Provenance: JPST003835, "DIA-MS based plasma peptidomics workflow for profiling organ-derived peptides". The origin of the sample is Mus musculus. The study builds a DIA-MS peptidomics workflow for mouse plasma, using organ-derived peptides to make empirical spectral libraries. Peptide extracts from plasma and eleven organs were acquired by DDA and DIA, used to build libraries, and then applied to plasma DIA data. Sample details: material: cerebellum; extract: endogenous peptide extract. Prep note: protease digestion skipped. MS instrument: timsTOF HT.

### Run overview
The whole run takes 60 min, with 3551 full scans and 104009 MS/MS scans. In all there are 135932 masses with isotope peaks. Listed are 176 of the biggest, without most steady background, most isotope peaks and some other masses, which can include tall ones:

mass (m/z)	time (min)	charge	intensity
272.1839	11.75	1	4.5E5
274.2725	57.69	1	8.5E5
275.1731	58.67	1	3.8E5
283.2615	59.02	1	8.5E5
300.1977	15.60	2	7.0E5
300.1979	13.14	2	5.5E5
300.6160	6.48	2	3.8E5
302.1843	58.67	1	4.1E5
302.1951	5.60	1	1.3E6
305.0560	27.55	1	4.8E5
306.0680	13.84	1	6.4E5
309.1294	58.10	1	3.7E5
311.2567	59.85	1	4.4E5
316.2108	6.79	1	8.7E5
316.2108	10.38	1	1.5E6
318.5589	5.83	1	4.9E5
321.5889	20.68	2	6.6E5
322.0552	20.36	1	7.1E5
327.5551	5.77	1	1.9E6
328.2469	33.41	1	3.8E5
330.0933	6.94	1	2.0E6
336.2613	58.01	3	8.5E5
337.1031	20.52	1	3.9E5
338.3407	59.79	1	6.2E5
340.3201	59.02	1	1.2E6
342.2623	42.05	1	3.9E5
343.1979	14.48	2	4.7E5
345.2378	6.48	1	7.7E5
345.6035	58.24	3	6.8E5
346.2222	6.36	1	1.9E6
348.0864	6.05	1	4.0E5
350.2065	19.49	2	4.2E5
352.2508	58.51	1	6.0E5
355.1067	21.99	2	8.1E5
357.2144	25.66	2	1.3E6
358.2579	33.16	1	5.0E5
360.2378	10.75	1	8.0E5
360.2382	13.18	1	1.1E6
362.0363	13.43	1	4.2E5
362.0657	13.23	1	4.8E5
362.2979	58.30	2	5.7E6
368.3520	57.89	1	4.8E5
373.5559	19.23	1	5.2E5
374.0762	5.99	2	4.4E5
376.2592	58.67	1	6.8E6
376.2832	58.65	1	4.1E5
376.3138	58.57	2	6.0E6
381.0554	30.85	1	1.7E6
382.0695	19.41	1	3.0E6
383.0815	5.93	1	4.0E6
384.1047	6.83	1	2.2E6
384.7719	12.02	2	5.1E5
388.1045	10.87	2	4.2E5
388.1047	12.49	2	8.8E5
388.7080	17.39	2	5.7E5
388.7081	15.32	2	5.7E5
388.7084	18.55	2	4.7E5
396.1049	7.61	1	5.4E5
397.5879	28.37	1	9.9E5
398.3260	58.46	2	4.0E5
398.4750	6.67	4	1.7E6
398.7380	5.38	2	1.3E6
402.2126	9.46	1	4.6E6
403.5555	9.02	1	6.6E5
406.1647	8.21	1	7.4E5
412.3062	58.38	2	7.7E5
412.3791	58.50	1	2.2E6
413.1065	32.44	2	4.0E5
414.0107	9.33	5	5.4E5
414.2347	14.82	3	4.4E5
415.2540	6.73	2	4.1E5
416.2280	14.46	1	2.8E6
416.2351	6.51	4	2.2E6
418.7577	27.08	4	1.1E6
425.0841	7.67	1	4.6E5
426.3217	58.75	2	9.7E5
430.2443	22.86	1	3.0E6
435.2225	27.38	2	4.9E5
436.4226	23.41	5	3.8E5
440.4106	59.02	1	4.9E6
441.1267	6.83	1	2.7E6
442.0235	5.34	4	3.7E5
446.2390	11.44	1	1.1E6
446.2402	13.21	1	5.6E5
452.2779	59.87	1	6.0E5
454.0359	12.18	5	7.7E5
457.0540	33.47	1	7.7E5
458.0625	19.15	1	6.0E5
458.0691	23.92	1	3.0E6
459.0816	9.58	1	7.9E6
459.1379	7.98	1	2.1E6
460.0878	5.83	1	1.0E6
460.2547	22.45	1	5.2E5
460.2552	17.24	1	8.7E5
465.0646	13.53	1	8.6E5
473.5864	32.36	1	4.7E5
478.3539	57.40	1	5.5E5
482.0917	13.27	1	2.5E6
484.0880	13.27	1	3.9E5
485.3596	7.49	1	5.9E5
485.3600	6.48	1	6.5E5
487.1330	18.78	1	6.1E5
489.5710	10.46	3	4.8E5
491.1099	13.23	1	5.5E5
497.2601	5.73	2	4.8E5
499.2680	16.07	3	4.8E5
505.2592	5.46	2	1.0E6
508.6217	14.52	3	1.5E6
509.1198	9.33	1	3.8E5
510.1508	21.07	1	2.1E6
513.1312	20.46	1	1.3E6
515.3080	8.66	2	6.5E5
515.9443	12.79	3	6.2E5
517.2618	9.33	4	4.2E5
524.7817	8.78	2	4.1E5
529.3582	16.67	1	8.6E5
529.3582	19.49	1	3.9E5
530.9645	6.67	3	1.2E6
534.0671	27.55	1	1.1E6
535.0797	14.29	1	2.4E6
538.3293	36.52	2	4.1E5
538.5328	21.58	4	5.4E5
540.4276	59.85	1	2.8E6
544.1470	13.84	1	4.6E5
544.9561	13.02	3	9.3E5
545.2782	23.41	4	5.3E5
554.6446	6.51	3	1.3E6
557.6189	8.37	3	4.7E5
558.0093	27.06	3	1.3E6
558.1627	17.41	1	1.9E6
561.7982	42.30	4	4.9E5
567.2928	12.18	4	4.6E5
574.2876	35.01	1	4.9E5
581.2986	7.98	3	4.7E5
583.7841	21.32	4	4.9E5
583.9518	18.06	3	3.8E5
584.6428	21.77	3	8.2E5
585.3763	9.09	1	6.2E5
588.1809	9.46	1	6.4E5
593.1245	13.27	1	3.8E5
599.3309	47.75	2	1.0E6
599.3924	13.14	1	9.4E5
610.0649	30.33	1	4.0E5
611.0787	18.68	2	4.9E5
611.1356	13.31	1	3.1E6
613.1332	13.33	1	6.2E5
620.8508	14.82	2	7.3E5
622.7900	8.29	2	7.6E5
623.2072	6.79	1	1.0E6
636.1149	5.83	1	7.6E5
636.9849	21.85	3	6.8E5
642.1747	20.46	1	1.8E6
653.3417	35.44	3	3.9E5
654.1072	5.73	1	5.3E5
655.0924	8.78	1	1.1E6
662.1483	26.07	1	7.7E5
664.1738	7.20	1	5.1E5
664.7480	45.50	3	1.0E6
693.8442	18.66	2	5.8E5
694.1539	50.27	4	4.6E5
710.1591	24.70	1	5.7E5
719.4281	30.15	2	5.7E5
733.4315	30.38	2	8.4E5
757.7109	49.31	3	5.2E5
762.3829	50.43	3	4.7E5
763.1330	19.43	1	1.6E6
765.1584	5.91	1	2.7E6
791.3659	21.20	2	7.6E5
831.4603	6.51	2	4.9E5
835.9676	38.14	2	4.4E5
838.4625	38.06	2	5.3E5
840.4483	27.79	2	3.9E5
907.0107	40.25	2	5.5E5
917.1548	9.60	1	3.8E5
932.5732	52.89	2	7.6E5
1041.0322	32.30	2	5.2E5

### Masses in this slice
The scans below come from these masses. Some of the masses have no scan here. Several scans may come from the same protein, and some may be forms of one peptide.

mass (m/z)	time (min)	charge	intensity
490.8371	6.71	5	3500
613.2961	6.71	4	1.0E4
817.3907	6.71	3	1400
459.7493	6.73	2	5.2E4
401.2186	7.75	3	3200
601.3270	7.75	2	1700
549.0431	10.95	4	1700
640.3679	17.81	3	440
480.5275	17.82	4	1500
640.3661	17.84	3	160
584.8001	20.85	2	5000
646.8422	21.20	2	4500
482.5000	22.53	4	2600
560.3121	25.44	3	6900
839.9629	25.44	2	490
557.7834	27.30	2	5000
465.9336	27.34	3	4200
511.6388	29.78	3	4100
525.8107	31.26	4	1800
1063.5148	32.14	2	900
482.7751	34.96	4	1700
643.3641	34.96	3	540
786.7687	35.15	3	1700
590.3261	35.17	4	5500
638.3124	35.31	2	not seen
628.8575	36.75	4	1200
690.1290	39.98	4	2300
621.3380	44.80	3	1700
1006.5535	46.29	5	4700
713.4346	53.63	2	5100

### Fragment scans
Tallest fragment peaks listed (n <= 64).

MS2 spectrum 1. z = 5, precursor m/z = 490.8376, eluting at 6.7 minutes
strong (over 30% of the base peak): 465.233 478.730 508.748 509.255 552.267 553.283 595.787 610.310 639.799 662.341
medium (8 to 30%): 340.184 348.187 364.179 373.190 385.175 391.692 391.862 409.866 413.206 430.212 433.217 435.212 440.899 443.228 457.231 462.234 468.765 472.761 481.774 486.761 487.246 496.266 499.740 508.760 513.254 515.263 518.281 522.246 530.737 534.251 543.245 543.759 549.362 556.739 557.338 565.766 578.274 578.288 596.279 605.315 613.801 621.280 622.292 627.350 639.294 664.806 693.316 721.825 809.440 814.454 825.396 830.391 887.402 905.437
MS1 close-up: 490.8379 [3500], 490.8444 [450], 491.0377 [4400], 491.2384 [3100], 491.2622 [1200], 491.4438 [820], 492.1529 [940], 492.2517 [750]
Sequence: AKPRNQGGYGGSSSSSSYGSGRRF
Assignment confidence: 90%
Marked peaks: 340.184 y6^2, 391.862 b12^3, 413.206 y7-NH3^2, 465.233 y8^2, 486.761 b9^2, 496.266 int(PRNQ), 499.740 y9-H2O^2, 508.748 y9^2, 509.255 y9^2 isotope, 515.263 b10^2, 518.281 y4-NH3, 543.759 y10-NH3^2, 552.267 y10^2, 553.283 int(PRNQG), 578.288 b12-H2O^2, 595.787 y11^2, 605.315 y5-NH3, 622.292 b13-NH3^2, 639.294 y12^2, 662.341 y6-NH3, 809.440 b8, 825.396 y7-NH3

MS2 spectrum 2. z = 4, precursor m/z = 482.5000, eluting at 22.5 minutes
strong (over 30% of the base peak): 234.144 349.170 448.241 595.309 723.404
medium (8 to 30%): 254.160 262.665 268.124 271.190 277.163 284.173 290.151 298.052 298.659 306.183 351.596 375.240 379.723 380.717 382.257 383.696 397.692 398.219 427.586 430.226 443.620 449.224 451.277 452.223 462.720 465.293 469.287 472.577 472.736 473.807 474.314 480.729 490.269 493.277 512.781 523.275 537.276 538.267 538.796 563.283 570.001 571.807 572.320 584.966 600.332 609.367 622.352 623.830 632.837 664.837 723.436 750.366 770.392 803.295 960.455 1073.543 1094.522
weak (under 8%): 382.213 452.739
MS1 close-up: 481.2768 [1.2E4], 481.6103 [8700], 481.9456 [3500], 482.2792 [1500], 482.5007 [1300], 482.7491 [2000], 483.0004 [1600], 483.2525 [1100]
Sequence: RPKSMSTDGLMKFVDSK
Assignment confidence: 99%
Marked peaks: 234.144 y2, 254.160 b2, 349.170 y3, 375.240 int(KFV), 382.257 b3, 430.226 y4-H2O, 448.241 y4, 451.277 b4-H2O, 452.223 b8^2, 469.287 b4, 480.729 b9^2, 490.269 int(KFVD), 512.781 y9^2, 537.276 b10^2, 595.309 y5, 600.332 b5, 723.404 y6, 770.392 b7-H2O, 960.455 b9, 1073.543 b10

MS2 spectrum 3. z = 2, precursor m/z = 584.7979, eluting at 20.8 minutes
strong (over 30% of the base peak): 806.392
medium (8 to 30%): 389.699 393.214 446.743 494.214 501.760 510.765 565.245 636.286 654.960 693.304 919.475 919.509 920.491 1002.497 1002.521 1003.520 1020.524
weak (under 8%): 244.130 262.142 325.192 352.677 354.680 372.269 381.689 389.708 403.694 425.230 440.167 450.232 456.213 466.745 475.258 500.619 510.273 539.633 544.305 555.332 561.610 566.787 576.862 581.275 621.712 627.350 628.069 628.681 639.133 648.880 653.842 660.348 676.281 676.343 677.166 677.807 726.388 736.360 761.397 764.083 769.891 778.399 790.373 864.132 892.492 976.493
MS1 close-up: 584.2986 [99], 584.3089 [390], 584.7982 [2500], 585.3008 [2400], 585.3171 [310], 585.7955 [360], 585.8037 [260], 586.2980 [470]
Sequence: ANGNHAAGILTM-(amid)
Assignment confidence: 90%
Marked peaks: 403.694 b9^2, 494.214 b5, 501.760 b11-H2O^2, 510.765 b11^2, 565.245 b6, 636.286 b7, 676.281 b8-NH3, 693.304 b8, 778.399 a9, 806.392 b9, 919.475 b10, 1002.521 b11-H2O, 1020.524 b11

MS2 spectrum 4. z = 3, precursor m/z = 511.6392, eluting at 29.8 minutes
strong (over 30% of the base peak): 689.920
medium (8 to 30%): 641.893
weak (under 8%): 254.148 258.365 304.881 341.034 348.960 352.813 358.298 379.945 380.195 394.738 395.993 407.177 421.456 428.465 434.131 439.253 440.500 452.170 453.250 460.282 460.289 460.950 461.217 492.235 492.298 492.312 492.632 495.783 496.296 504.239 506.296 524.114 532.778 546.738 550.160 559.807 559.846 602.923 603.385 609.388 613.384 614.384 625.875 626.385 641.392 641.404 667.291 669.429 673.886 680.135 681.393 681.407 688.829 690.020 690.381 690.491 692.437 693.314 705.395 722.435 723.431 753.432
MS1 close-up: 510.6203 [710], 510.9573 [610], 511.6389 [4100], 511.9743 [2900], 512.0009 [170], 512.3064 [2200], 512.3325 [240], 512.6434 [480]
Sequence: GPPGLQGRLQRLLQ
Assignment confidence: 60%
Marked peaks: 460.282 y12^3, 492.312 y8^2, 492.632 y13^3, 641.392 y11^2, 681.407 y12-NH3^2, 689.920 y12^2

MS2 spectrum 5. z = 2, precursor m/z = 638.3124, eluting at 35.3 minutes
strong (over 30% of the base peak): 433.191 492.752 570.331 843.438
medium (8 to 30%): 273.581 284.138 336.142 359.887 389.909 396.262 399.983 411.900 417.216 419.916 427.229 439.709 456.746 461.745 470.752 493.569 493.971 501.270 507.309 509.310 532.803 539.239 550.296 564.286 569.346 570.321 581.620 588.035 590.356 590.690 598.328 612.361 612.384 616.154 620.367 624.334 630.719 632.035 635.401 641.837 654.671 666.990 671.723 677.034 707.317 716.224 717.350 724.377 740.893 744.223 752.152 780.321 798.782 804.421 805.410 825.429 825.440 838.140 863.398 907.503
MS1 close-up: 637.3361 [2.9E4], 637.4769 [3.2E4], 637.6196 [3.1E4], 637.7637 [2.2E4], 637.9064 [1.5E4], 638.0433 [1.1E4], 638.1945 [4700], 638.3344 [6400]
Sequence: PKSTGVWSPWM
Assignment confidence: 90%
Marked peaks: 336.142 y2, 433.191 y3, 461.745 b9-H2O^2, 470.752 b9^2, 570.321 b6, 825.429 b8-H2O, 843.438 b8

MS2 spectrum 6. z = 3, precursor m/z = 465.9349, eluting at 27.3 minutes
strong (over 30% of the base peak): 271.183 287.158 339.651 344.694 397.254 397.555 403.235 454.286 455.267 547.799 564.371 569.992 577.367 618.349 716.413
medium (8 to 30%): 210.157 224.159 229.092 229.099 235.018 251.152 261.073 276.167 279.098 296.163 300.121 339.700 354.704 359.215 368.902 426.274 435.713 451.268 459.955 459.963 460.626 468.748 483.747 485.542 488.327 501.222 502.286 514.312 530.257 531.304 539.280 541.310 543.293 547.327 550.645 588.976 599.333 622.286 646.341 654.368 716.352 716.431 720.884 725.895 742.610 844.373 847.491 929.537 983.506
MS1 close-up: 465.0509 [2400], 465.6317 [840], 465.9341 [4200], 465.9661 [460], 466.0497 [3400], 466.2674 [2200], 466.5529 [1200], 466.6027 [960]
Sequence: HLPKDPMFKLVA
Assignment confidence: 99%
Marked peaks: 251.152 b2, 287.158 b5-H2O^2, 296.163 b5^2, 344.694 b6^2, 354.704 y6^2, 403.235 y7^2, 483.747 b8^2, 539.280 b9-NH3^2, 547.799 b9^2, 577.367 y5, 716.413 int(PMFKLV)

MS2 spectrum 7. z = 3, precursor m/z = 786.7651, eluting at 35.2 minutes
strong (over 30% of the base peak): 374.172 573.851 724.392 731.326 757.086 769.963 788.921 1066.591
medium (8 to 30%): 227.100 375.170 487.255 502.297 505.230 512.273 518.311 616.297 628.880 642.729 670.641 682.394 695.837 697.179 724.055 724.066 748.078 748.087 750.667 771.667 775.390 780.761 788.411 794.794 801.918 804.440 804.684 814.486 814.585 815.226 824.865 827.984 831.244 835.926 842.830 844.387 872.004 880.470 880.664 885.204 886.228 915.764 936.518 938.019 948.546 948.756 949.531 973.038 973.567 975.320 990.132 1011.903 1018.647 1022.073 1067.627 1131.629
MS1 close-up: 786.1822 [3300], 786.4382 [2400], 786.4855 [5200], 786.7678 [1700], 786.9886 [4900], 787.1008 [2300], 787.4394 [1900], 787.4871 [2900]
Sequence: PEFLEDPSVLTKDKLKSELVA
Assignment confidence: 90%
Marked peaks: 227.100 b2, 374.172 b3, 487.255 b4, 505.230 int(FLED), 616.297 b5, 731.326 b6, 780.761 parent-H2O^3, 814.486 y15^2, 872.004 y16^2, 936.518 y17^2, 1066.591 y19^2

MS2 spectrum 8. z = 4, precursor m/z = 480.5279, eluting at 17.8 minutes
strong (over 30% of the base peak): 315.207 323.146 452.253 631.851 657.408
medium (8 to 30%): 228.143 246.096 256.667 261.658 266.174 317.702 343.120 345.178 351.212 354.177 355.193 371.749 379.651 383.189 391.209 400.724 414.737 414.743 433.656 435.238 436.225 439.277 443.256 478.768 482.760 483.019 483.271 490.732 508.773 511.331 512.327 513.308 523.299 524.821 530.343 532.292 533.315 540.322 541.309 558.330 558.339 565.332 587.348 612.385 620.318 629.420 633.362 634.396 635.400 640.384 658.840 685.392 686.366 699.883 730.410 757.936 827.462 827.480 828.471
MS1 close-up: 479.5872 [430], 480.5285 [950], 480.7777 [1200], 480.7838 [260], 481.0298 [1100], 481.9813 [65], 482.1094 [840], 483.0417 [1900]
Sequence: KRATTVIANHPPEKPLF
Assignment confidence: 90%
Marked peaks: 323.146 int(ANH), 439.277 b4-H2O, 452.253 int(PPEK), 482.760 y8^2, 530.343 a5, 540.322 b5-H2O, 541.309 b5-NH3, 558.339 b5, 565.332 int(PEKPL), 631.851 y11^2, 633.362 y5, 640.384 b6-NH3, 657.408 b6, 699.883 b13-NH3^2, 730.410 y6, 827.462 y7, 828.471 y7 isotope

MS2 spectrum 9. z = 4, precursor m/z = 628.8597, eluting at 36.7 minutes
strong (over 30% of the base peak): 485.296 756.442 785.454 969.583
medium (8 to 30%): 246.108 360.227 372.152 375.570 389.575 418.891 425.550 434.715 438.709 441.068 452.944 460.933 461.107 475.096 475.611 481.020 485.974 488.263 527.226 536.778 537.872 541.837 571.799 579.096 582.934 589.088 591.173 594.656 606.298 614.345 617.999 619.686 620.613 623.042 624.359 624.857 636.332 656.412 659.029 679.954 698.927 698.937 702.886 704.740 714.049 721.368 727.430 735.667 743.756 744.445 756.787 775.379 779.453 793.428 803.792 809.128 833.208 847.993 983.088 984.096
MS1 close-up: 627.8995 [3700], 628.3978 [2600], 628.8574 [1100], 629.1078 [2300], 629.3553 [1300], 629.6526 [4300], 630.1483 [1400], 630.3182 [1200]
Sequence: SASSTNLKDVLSNLIPKEQARIK
Assignment confidence: 90%
Marked peaks: 246.108 b3, 485.296 y8^2, 541.837 y9^2, 624.359 parent-H2O^4, 727.430 y19^3, 744.445 y6, 756.442 y20^3, 785.454 y21^3, 809.128 y22^3, 969.583 y8, 983.088 y17^2

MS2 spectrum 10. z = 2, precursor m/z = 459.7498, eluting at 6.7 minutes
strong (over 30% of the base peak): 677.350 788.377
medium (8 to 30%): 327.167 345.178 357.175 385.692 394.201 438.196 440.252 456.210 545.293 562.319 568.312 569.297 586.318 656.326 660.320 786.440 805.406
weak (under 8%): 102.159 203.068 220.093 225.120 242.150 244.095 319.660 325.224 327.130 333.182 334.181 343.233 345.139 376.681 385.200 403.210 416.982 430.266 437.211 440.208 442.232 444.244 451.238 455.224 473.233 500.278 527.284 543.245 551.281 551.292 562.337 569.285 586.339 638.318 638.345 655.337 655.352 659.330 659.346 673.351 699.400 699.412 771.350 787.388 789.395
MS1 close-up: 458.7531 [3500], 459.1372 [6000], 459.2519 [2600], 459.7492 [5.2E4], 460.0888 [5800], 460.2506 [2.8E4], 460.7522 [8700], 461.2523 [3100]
Sequence: LQDTKISN
Assignment confidence: 99%
Marked peaks: 203.068 y2-NH3, 220.093 y2, 225.120 b2-NH3, 242.150 b2, 325.224 int(TKI-H2O), 327.130 int(QDT-H2O), 327.167 int(DTK-H2O), 333.182 y3, 343.233 int(TKI), 345.139 int(QDT), 345.178 int(DTK), 357.175 b3, 394.201 y7-H2O^2, 403.210 y7^2, 430.266 int(TKIS), 440.208 b4-H2O, 444.244 y4-NH3, 451.238 parent-NH3^2, 473.233 int(QDTK), 545.293 y5-NH3, 562.319 y5, 568.312 b5-H2O, 569.297 b5-NH3, 586.318 b5, 659.330 y6-H2O, 660.320 y6-NH3, 677.350 y6, 699.400 b6, 786.440 b7, 787.388 y7-H2O, 788.377 y7-NH3, 805.406 y7

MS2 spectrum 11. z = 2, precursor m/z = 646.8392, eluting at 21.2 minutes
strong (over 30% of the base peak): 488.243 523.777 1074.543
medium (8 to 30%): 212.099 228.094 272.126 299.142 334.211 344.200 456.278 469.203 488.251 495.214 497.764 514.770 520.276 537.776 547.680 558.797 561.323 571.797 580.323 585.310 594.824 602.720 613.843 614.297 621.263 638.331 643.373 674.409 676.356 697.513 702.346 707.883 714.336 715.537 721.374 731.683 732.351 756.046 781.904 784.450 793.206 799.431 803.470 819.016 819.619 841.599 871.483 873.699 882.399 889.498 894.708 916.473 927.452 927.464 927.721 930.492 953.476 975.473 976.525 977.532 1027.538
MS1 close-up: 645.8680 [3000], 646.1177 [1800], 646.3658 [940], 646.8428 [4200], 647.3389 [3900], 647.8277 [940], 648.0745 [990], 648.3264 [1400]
Sequence: ASASSTNLKDVLS
Assignment confidence: 99%
Marked peaks: 456.278 int(LKDV), 488.243 b10^2, 523.777 y10-NH3^2, 537.776 b11^2, 558.797 y11-H2O^2, 561.323 y5, 585.310 b12-H2O^2, 638.331 parent-NH3^2, 674.409 y6, 714.336 b8-H2O, 732.351 b8, 871.483 y8-H2O, 889.498 y8, 975.473 b10, 976.525 y9, 1074.543 b11

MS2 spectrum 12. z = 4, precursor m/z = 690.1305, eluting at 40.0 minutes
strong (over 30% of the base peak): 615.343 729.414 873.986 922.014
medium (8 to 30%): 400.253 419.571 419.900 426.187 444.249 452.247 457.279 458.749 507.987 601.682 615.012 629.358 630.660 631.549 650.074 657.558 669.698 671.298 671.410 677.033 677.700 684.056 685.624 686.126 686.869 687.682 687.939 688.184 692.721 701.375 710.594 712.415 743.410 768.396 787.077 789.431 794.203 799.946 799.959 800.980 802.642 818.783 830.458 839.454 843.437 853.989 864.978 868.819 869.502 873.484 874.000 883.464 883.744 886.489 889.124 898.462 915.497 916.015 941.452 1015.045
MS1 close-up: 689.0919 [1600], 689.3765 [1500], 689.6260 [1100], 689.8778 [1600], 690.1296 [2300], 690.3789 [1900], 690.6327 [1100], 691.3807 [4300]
Sequence: TGIKESLWPFLIDKRWRQTVFH
Assignment confidence: 90%
Marked peaks: 400.253 b4, 419.900 y9^3, 615.012 y14^3, 629.358 y9^2, 677.033 y15^3, 685.624 parent-H2O^4, 686.869 y10^2, 729.414 b7, 743.410 y11^2, 799.946 y12^2, 864.978 y13-NH3^2, 873.484 y13^2, 898.462 b8-NH3, 915.497 b8, 922.014 y14^2, 1015.045 y15^2

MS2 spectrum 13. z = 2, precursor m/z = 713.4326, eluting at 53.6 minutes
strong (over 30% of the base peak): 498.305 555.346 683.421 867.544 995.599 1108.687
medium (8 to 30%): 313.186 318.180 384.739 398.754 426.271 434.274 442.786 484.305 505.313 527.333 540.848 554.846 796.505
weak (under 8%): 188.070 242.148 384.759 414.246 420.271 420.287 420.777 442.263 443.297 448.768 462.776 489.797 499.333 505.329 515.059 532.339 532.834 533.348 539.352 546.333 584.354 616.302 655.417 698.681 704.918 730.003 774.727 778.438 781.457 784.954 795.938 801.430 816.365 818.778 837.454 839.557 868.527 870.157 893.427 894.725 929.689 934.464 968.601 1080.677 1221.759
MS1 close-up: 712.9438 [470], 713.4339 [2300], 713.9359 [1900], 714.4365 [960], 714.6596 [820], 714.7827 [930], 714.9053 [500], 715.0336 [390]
Sequence: VSRALGVLAQLIW
Assignment confidence: 99%
Marked peaks: 242.148 int(QL), 313.186 int(LAQ), 318.180 y2, 398.754 b8^2, 414.246 b4, 426.271 int(LAQL), 434.274 b9^2, 489.797 b10-NH3^2, 498.305 b10^2, 499.333 a5, 527.333 b5, 546.333 b11-NH3^2, 554.846 b11^2, 555.346 b11^2 isotope, 584.354 b6, 683.421 b7, 704.918 parent-NH3^2, 796.505 b8, 867.544 b9, 995.599 b10, 1108.687 b11, 1221.759 b12

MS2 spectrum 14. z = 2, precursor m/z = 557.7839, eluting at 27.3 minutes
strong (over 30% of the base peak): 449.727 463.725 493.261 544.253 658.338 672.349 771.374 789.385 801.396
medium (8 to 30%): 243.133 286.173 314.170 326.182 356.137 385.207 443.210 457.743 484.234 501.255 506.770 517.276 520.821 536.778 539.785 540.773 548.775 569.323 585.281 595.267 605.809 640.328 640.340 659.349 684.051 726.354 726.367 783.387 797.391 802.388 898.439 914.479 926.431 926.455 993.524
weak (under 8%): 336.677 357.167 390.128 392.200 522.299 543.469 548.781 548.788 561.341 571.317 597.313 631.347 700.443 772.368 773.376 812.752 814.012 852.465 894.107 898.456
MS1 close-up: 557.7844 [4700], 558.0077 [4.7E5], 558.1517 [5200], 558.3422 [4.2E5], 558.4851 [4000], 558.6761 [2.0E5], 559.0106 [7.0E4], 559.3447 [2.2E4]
Sequence: (ac)-SALEKSMHLG
Assignment confidence: 99%
Marked peaks: 243.133 int(LE), 286.173 a3, 314.170 b3, 326.182 y3, 336.677 y6^2, 356.137 int(SMH), 392.200 y7-H2O^2, 443.210 b4, 457.743 y8^2, 463.725 b8^2, 484.234 int(KSMH), 493.261 y9^2, 544.253 y5, 548.775 parent-H2O^2, 571.317 b5, 640.328 b6-H2O, 658.338 b6, 672.349 y6, 771.374 b7-H2O, 772.368 b7-NH3, 783.387 y7-H2O, 789.385 b7, 801.396 y7, 914.479 y8, 926.431 b8

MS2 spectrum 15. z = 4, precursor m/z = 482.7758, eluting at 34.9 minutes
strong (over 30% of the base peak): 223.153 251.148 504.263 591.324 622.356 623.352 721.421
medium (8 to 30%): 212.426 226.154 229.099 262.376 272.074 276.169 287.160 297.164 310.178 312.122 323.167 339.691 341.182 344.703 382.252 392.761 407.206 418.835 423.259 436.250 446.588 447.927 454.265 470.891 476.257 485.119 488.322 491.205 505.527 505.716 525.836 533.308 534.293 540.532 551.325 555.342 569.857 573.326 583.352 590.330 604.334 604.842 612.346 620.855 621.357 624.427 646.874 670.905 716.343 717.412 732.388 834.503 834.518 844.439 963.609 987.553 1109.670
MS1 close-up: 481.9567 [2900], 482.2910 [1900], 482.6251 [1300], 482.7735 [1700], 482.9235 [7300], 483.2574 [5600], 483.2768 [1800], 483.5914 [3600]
Compared with scan 6, this peptide measures about 532.29 Da heavier. Shared peaks include scan 6's b2. Shifted by that mass, divided by the ion's charge: that scan's y5 to 1109.670 (y9 here), y6^2 to 620.855 (y10^2 here).
Sequence: HLPKDPMFKLVAQLYK
Assignment confidence: 99%
Marked peaks: 223.153 a2, 226.154 int(PK), 229.099 int(PM), 251.148 b2, 276.169 int(FK), 287.160 b5-H2O^2, 310.178 y2, 341.182 int(PKD), 423.259 y3, 436.250 b11^3, 446.588 y11^3, 454.265 int(LPKD), 488.322 int(FKLV), 504.263 int(PMFK), 533.308 y4-H2O, 534.293 y4-NH3, 551.325 y4, 555.342 y9^2, 573.326 b5-H2O, 591.324 b5, 604.334 b10^2, 612.346 y10-NH3^2, 620.855 y10^2, 622.356 y5, 716.343 int(PKDPMF), 721.421 y6, 834.503 y7, 1109.670 y9

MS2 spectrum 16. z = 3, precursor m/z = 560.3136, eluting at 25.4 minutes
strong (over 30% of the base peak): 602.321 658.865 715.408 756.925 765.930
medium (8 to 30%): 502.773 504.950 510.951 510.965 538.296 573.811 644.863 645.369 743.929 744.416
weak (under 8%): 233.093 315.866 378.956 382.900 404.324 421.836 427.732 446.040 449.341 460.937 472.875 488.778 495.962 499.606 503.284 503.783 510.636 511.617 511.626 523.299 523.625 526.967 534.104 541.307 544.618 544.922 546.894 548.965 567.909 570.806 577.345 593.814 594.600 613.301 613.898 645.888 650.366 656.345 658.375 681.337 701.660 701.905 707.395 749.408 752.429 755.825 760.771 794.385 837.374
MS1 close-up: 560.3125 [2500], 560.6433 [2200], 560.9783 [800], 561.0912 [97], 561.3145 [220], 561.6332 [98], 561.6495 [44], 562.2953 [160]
Sequence: RLLQANGNHAAGILTM-(amid)
Assignment confidence: 90%
Marked peaks: 502.773 b9^2, 538.296 b10^2, 573.811 b11^2, 593.814 b12-NH3^2, 602.321 b12^2, 658.865 b13^2, 715.408 b14^2, 756.925 b15-H2O^2, 765.930 b15^2

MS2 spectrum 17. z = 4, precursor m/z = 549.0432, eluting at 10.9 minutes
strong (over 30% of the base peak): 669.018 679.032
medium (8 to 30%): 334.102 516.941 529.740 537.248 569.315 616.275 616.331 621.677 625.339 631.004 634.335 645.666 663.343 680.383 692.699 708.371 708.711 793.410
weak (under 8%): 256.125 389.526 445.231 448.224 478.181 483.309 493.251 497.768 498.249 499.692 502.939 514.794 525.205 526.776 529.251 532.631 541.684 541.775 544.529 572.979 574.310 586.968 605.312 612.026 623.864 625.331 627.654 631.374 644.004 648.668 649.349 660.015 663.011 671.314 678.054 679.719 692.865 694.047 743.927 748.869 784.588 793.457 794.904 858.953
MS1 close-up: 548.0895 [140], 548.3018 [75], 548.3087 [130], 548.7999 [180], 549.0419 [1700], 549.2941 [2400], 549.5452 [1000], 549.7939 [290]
Sequence: ASPRVPGGSPRTPNRSVSSNVA
Assignment confidence: 90%
Marked peaks: 256.125 b3, 445.231 b10-NH3^2, 544.529 parent-H2O^4, 572.979 b17^3, 631.004 b19^3, 663.343 y7, 669.018 b20^3, 679.032 y20^3, 692.865 y13^2, 793.410 y16^2, 858.953 b17^2

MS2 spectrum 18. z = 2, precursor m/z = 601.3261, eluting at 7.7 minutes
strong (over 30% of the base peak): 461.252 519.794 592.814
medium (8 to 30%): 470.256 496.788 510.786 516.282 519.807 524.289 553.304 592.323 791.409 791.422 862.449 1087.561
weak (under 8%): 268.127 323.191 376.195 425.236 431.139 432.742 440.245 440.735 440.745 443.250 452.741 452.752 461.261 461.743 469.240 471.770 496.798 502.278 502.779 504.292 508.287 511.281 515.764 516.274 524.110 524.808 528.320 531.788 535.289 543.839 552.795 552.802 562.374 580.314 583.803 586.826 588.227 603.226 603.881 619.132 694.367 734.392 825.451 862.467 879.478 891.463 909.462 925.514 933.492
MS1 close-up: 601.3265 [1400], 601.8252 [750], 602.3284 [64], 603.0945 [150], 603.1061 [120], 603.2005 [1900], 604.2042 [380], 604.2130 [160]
Sequence: PGPAAGSRARVY
Assignment confidence: 99%
Marked peaks: 376.195 b5-H2O, 440.245 y8^2, 452.741 b10-NH3^2, 461.252 b10^2, 502.278 b11-NH3^2, 508.287 y4, 510.786 b11^2, 524.289 y10^2, 552.802 y11^2, 592.323 parent-H2O^2, 592.814 parent-NH3^2, 694.367 b8, 734.392 y6-NH3, 791.422 y7-NH3, 862.449 y8-NH3, 879.478 y8, 933.492 y9-NH3, 1087.561 y11-NH3

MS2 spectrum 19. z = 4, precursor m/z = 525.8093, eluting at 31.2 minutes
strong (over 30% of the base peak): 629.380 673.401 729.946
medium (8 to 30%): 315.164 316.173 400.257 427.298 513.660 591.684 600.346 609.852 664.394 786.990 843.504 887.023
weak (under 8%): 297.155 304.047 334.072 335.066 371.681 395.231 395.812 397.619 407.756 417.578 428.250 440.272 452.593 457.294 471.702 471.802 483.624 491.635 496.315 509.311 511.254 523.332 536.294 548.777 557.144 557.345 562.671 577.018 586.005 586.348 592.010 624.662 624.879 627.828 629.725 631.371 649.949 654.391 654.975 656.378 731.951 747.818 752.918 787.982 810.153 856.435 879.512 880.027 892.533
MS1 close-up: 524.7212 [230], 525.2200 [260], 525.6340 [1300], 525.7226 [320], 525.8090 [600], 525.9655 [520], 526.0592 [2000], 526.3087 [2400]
Sequence: DVLSNLIPKEQARIKTFK
Assignment confidence: 99%
Marked peaks: 395.231 y3, 428.250 int(LSNL), 496.315 y8^2, 511.254 b5-H2O, 523.332 y4, 562.671 y14^3, 591.684 y15^3, 624.879 y10^2, 629.380 y16^3, 664.394 y11-H2O^2, 673.401 y11^2, 729.946 y12^2, 843.504 y14^2, 887.023 y15^2

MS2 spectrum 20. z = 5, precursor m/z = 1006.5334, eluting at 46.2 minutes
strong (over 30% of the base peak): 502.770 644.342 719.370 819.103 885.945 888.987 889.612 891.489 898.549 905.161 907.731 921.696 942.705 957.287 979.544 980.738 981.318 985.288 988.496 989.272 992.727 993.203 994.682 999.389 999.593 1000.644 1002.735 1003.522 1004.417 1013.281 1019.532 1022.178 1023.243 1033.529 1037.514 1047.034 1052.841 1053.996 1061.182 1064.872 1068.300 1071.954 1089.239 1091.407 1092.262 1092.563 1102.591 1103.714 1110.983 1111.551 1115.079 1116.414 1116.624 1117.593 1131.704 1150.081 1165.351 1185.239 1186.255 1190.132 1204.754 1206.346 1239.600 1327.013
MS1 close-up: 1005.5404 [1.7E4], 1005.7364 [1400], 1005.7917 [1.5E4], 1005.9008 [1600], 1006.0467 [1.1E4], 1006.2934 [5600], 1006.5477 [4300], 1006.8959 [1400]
Sequence: no peptide assigned

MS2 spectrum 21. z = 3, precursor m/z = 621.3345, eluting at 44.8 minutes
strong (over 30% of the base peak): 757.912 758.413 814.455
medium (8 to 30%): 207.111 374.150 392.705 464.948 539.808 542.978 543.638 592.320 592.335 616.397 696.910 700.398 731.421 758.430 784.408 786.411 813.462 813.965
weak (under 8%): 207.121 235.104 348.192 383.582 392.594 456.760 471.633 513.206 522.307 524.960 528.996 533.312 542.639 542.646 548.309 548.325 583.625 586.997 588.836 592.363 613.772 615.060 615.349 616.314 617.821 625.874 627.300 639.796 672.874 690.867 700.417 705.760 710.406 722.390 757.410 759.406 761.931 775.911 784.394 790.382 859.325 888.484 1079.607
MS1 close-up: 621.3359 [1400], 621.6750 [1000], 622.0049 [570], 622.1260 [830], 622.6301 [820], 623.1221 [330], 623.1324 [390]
Sequence: SFLDAFRLKPSLLHMS
Assignment confidence: 90%
Marked peaks: 207.111 a2, 348.192 b3, 374.150 y3, 392.705 y7^2, 539.808 b9^2, 700.398 y12^2, 757.912 y13^2, 758.413 y13^2 isotope, 784.408 y7, 813.462 b14^2, 813.965 b14^2 isotope, 814.455 y14^2

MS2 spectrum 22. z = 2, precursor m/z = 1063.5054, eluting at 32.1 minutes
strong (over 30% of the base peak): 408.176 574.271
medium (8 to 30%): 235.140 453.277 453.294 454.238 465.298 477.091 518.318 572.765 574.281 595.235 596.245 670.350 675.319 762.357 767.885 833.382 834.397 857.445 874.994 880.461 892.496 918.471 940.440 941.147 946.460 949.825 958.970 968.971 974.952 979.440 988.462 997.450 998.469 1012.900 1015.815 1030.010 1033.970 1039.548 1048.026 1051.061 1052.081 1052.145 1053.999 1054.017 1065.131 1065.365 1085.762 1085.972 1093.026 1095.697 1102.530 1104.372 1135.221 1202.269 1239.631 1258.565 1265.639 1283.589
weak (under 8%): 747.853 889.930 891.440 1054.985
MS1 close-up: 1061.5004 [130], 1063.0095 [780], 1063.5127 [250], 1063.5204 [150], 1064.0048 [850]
Sequence: unknown

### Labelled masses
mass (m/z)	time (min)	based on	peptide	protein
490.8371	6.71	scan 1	AKPRNQGGYGGSSSSSSYGSGRRF	Hnrnpa1
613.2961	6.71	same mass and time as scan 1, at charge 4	AKPRNQGGYGGSSSSSSYGSGRRF	Hnrnpa1
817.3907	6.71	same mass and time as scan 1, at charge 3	AKPRNQGGYGGSSSSSSYGSGRRF	Hnrnpa1
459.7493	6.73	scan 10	LQDTKISN	Tmpo
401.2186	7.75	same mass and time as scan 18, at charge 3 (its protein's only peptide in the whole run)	PGPAAGSRARVY	Csnk2a2 (rests on one peptide)
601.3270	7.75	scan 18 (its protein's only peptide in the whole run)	PGPAAGSRARVY	Csnk2a2 (rests on one peptide)
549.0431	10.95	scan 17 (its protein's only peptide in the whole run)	ASPRVPGGSPRTPNRSVSSNVA	Dync1li1 (rests on one peptide)
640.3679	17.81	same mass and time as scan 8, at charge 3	KRATTVIANHPPEKPLF	Arsb
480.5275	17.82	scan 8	KRATTVIANHPPEKPLF	Arsb
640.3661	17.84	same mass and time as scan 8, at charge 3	KRATTVIANHPPEKPLF	Arsb
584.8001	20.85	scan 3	ANGNHAAGILTM-(amid)	Hcrt
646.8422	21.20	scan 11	ASASSTNLKDVLS	Cs
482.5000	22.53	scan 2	RPKSMSTDGLMKFVDSK	Cs
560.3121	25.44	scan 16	RLLQANGNHAAGILTM-(amid)	Hcrt
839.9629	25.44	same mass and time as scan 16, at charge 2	RLLQANGNHAAGILTM-(amid)	Hcrt
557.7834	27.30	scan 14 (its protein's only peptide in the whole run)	(ac)-SALEKSMHLG	Ppme1 (rests on one peptide)
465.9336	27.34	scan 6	HLPKDPMFKLVA	Cs
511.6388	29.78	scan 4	GPPGLQGRLQRLLQ (uncertain)	Hcrt, if the peptide is right
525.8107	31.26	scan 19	DVLSNLIPKEQARIKTFK	Cs
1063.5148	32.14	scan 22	unassigned	-
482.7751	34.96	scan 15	HLPKDPMFKLVAQLYK	Cs
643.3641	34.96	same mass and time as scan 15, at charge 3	HLPKDPMFKLVAQLYK	Cs
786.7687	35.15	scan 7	PEFLEDPSVLTKDKLKSELVA	Tmpo
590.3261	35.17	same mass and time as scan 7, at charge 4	PEFLEDPSVLTKDKLKSELVA	Tmpo
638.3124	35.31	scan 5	PKSTGVWSPWM	Arsb
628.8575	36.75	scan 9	SASSTNLKDVLSNLIPKEQARIK	Cs
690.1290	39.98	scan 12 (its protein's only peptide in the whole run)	TGIKESLWPFLIDKRWRQTVFH	Mat2b (rests on one peptide)
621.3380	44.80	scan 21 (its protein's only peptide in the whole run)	SFLDAFRLKPSLLHMS	Apbb3 (rests on one peptide)
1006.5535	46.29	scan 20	unassigned	-
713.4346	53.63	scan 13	VSRALGVLAQLIW	Cs

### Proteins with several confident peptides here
- Scans 2, 6, 9, 11, 13, 15 and 19: 7 peptides of Citrate synthase, mitochondrial (Cs, Q9CZU6). These scans cover residues 26-52, 367-382, 426-438 and 448-464 of its 464 residues.
- Scans 3 and 16: 2 peptides of Hypocretin neuropeptide precursor (Hcrt, O55241). These scans cover residues 81-96 of its 130 residues. Scan 4 may belong here too.
- Scans 5 and 8: 2 peptides of Arylsulfatase B (Arsb, P50429). These scans cover residues 218-234 and 524-534 of its 534 residues.
- Scans 7 and 10: 2 peptides of Lamina-associated polypeptide 2, isoforms beta/delta/epsilon/gamma (Tmpo, Q61029). These scans cover residues 2-22 and 445-452 of its 452 residues.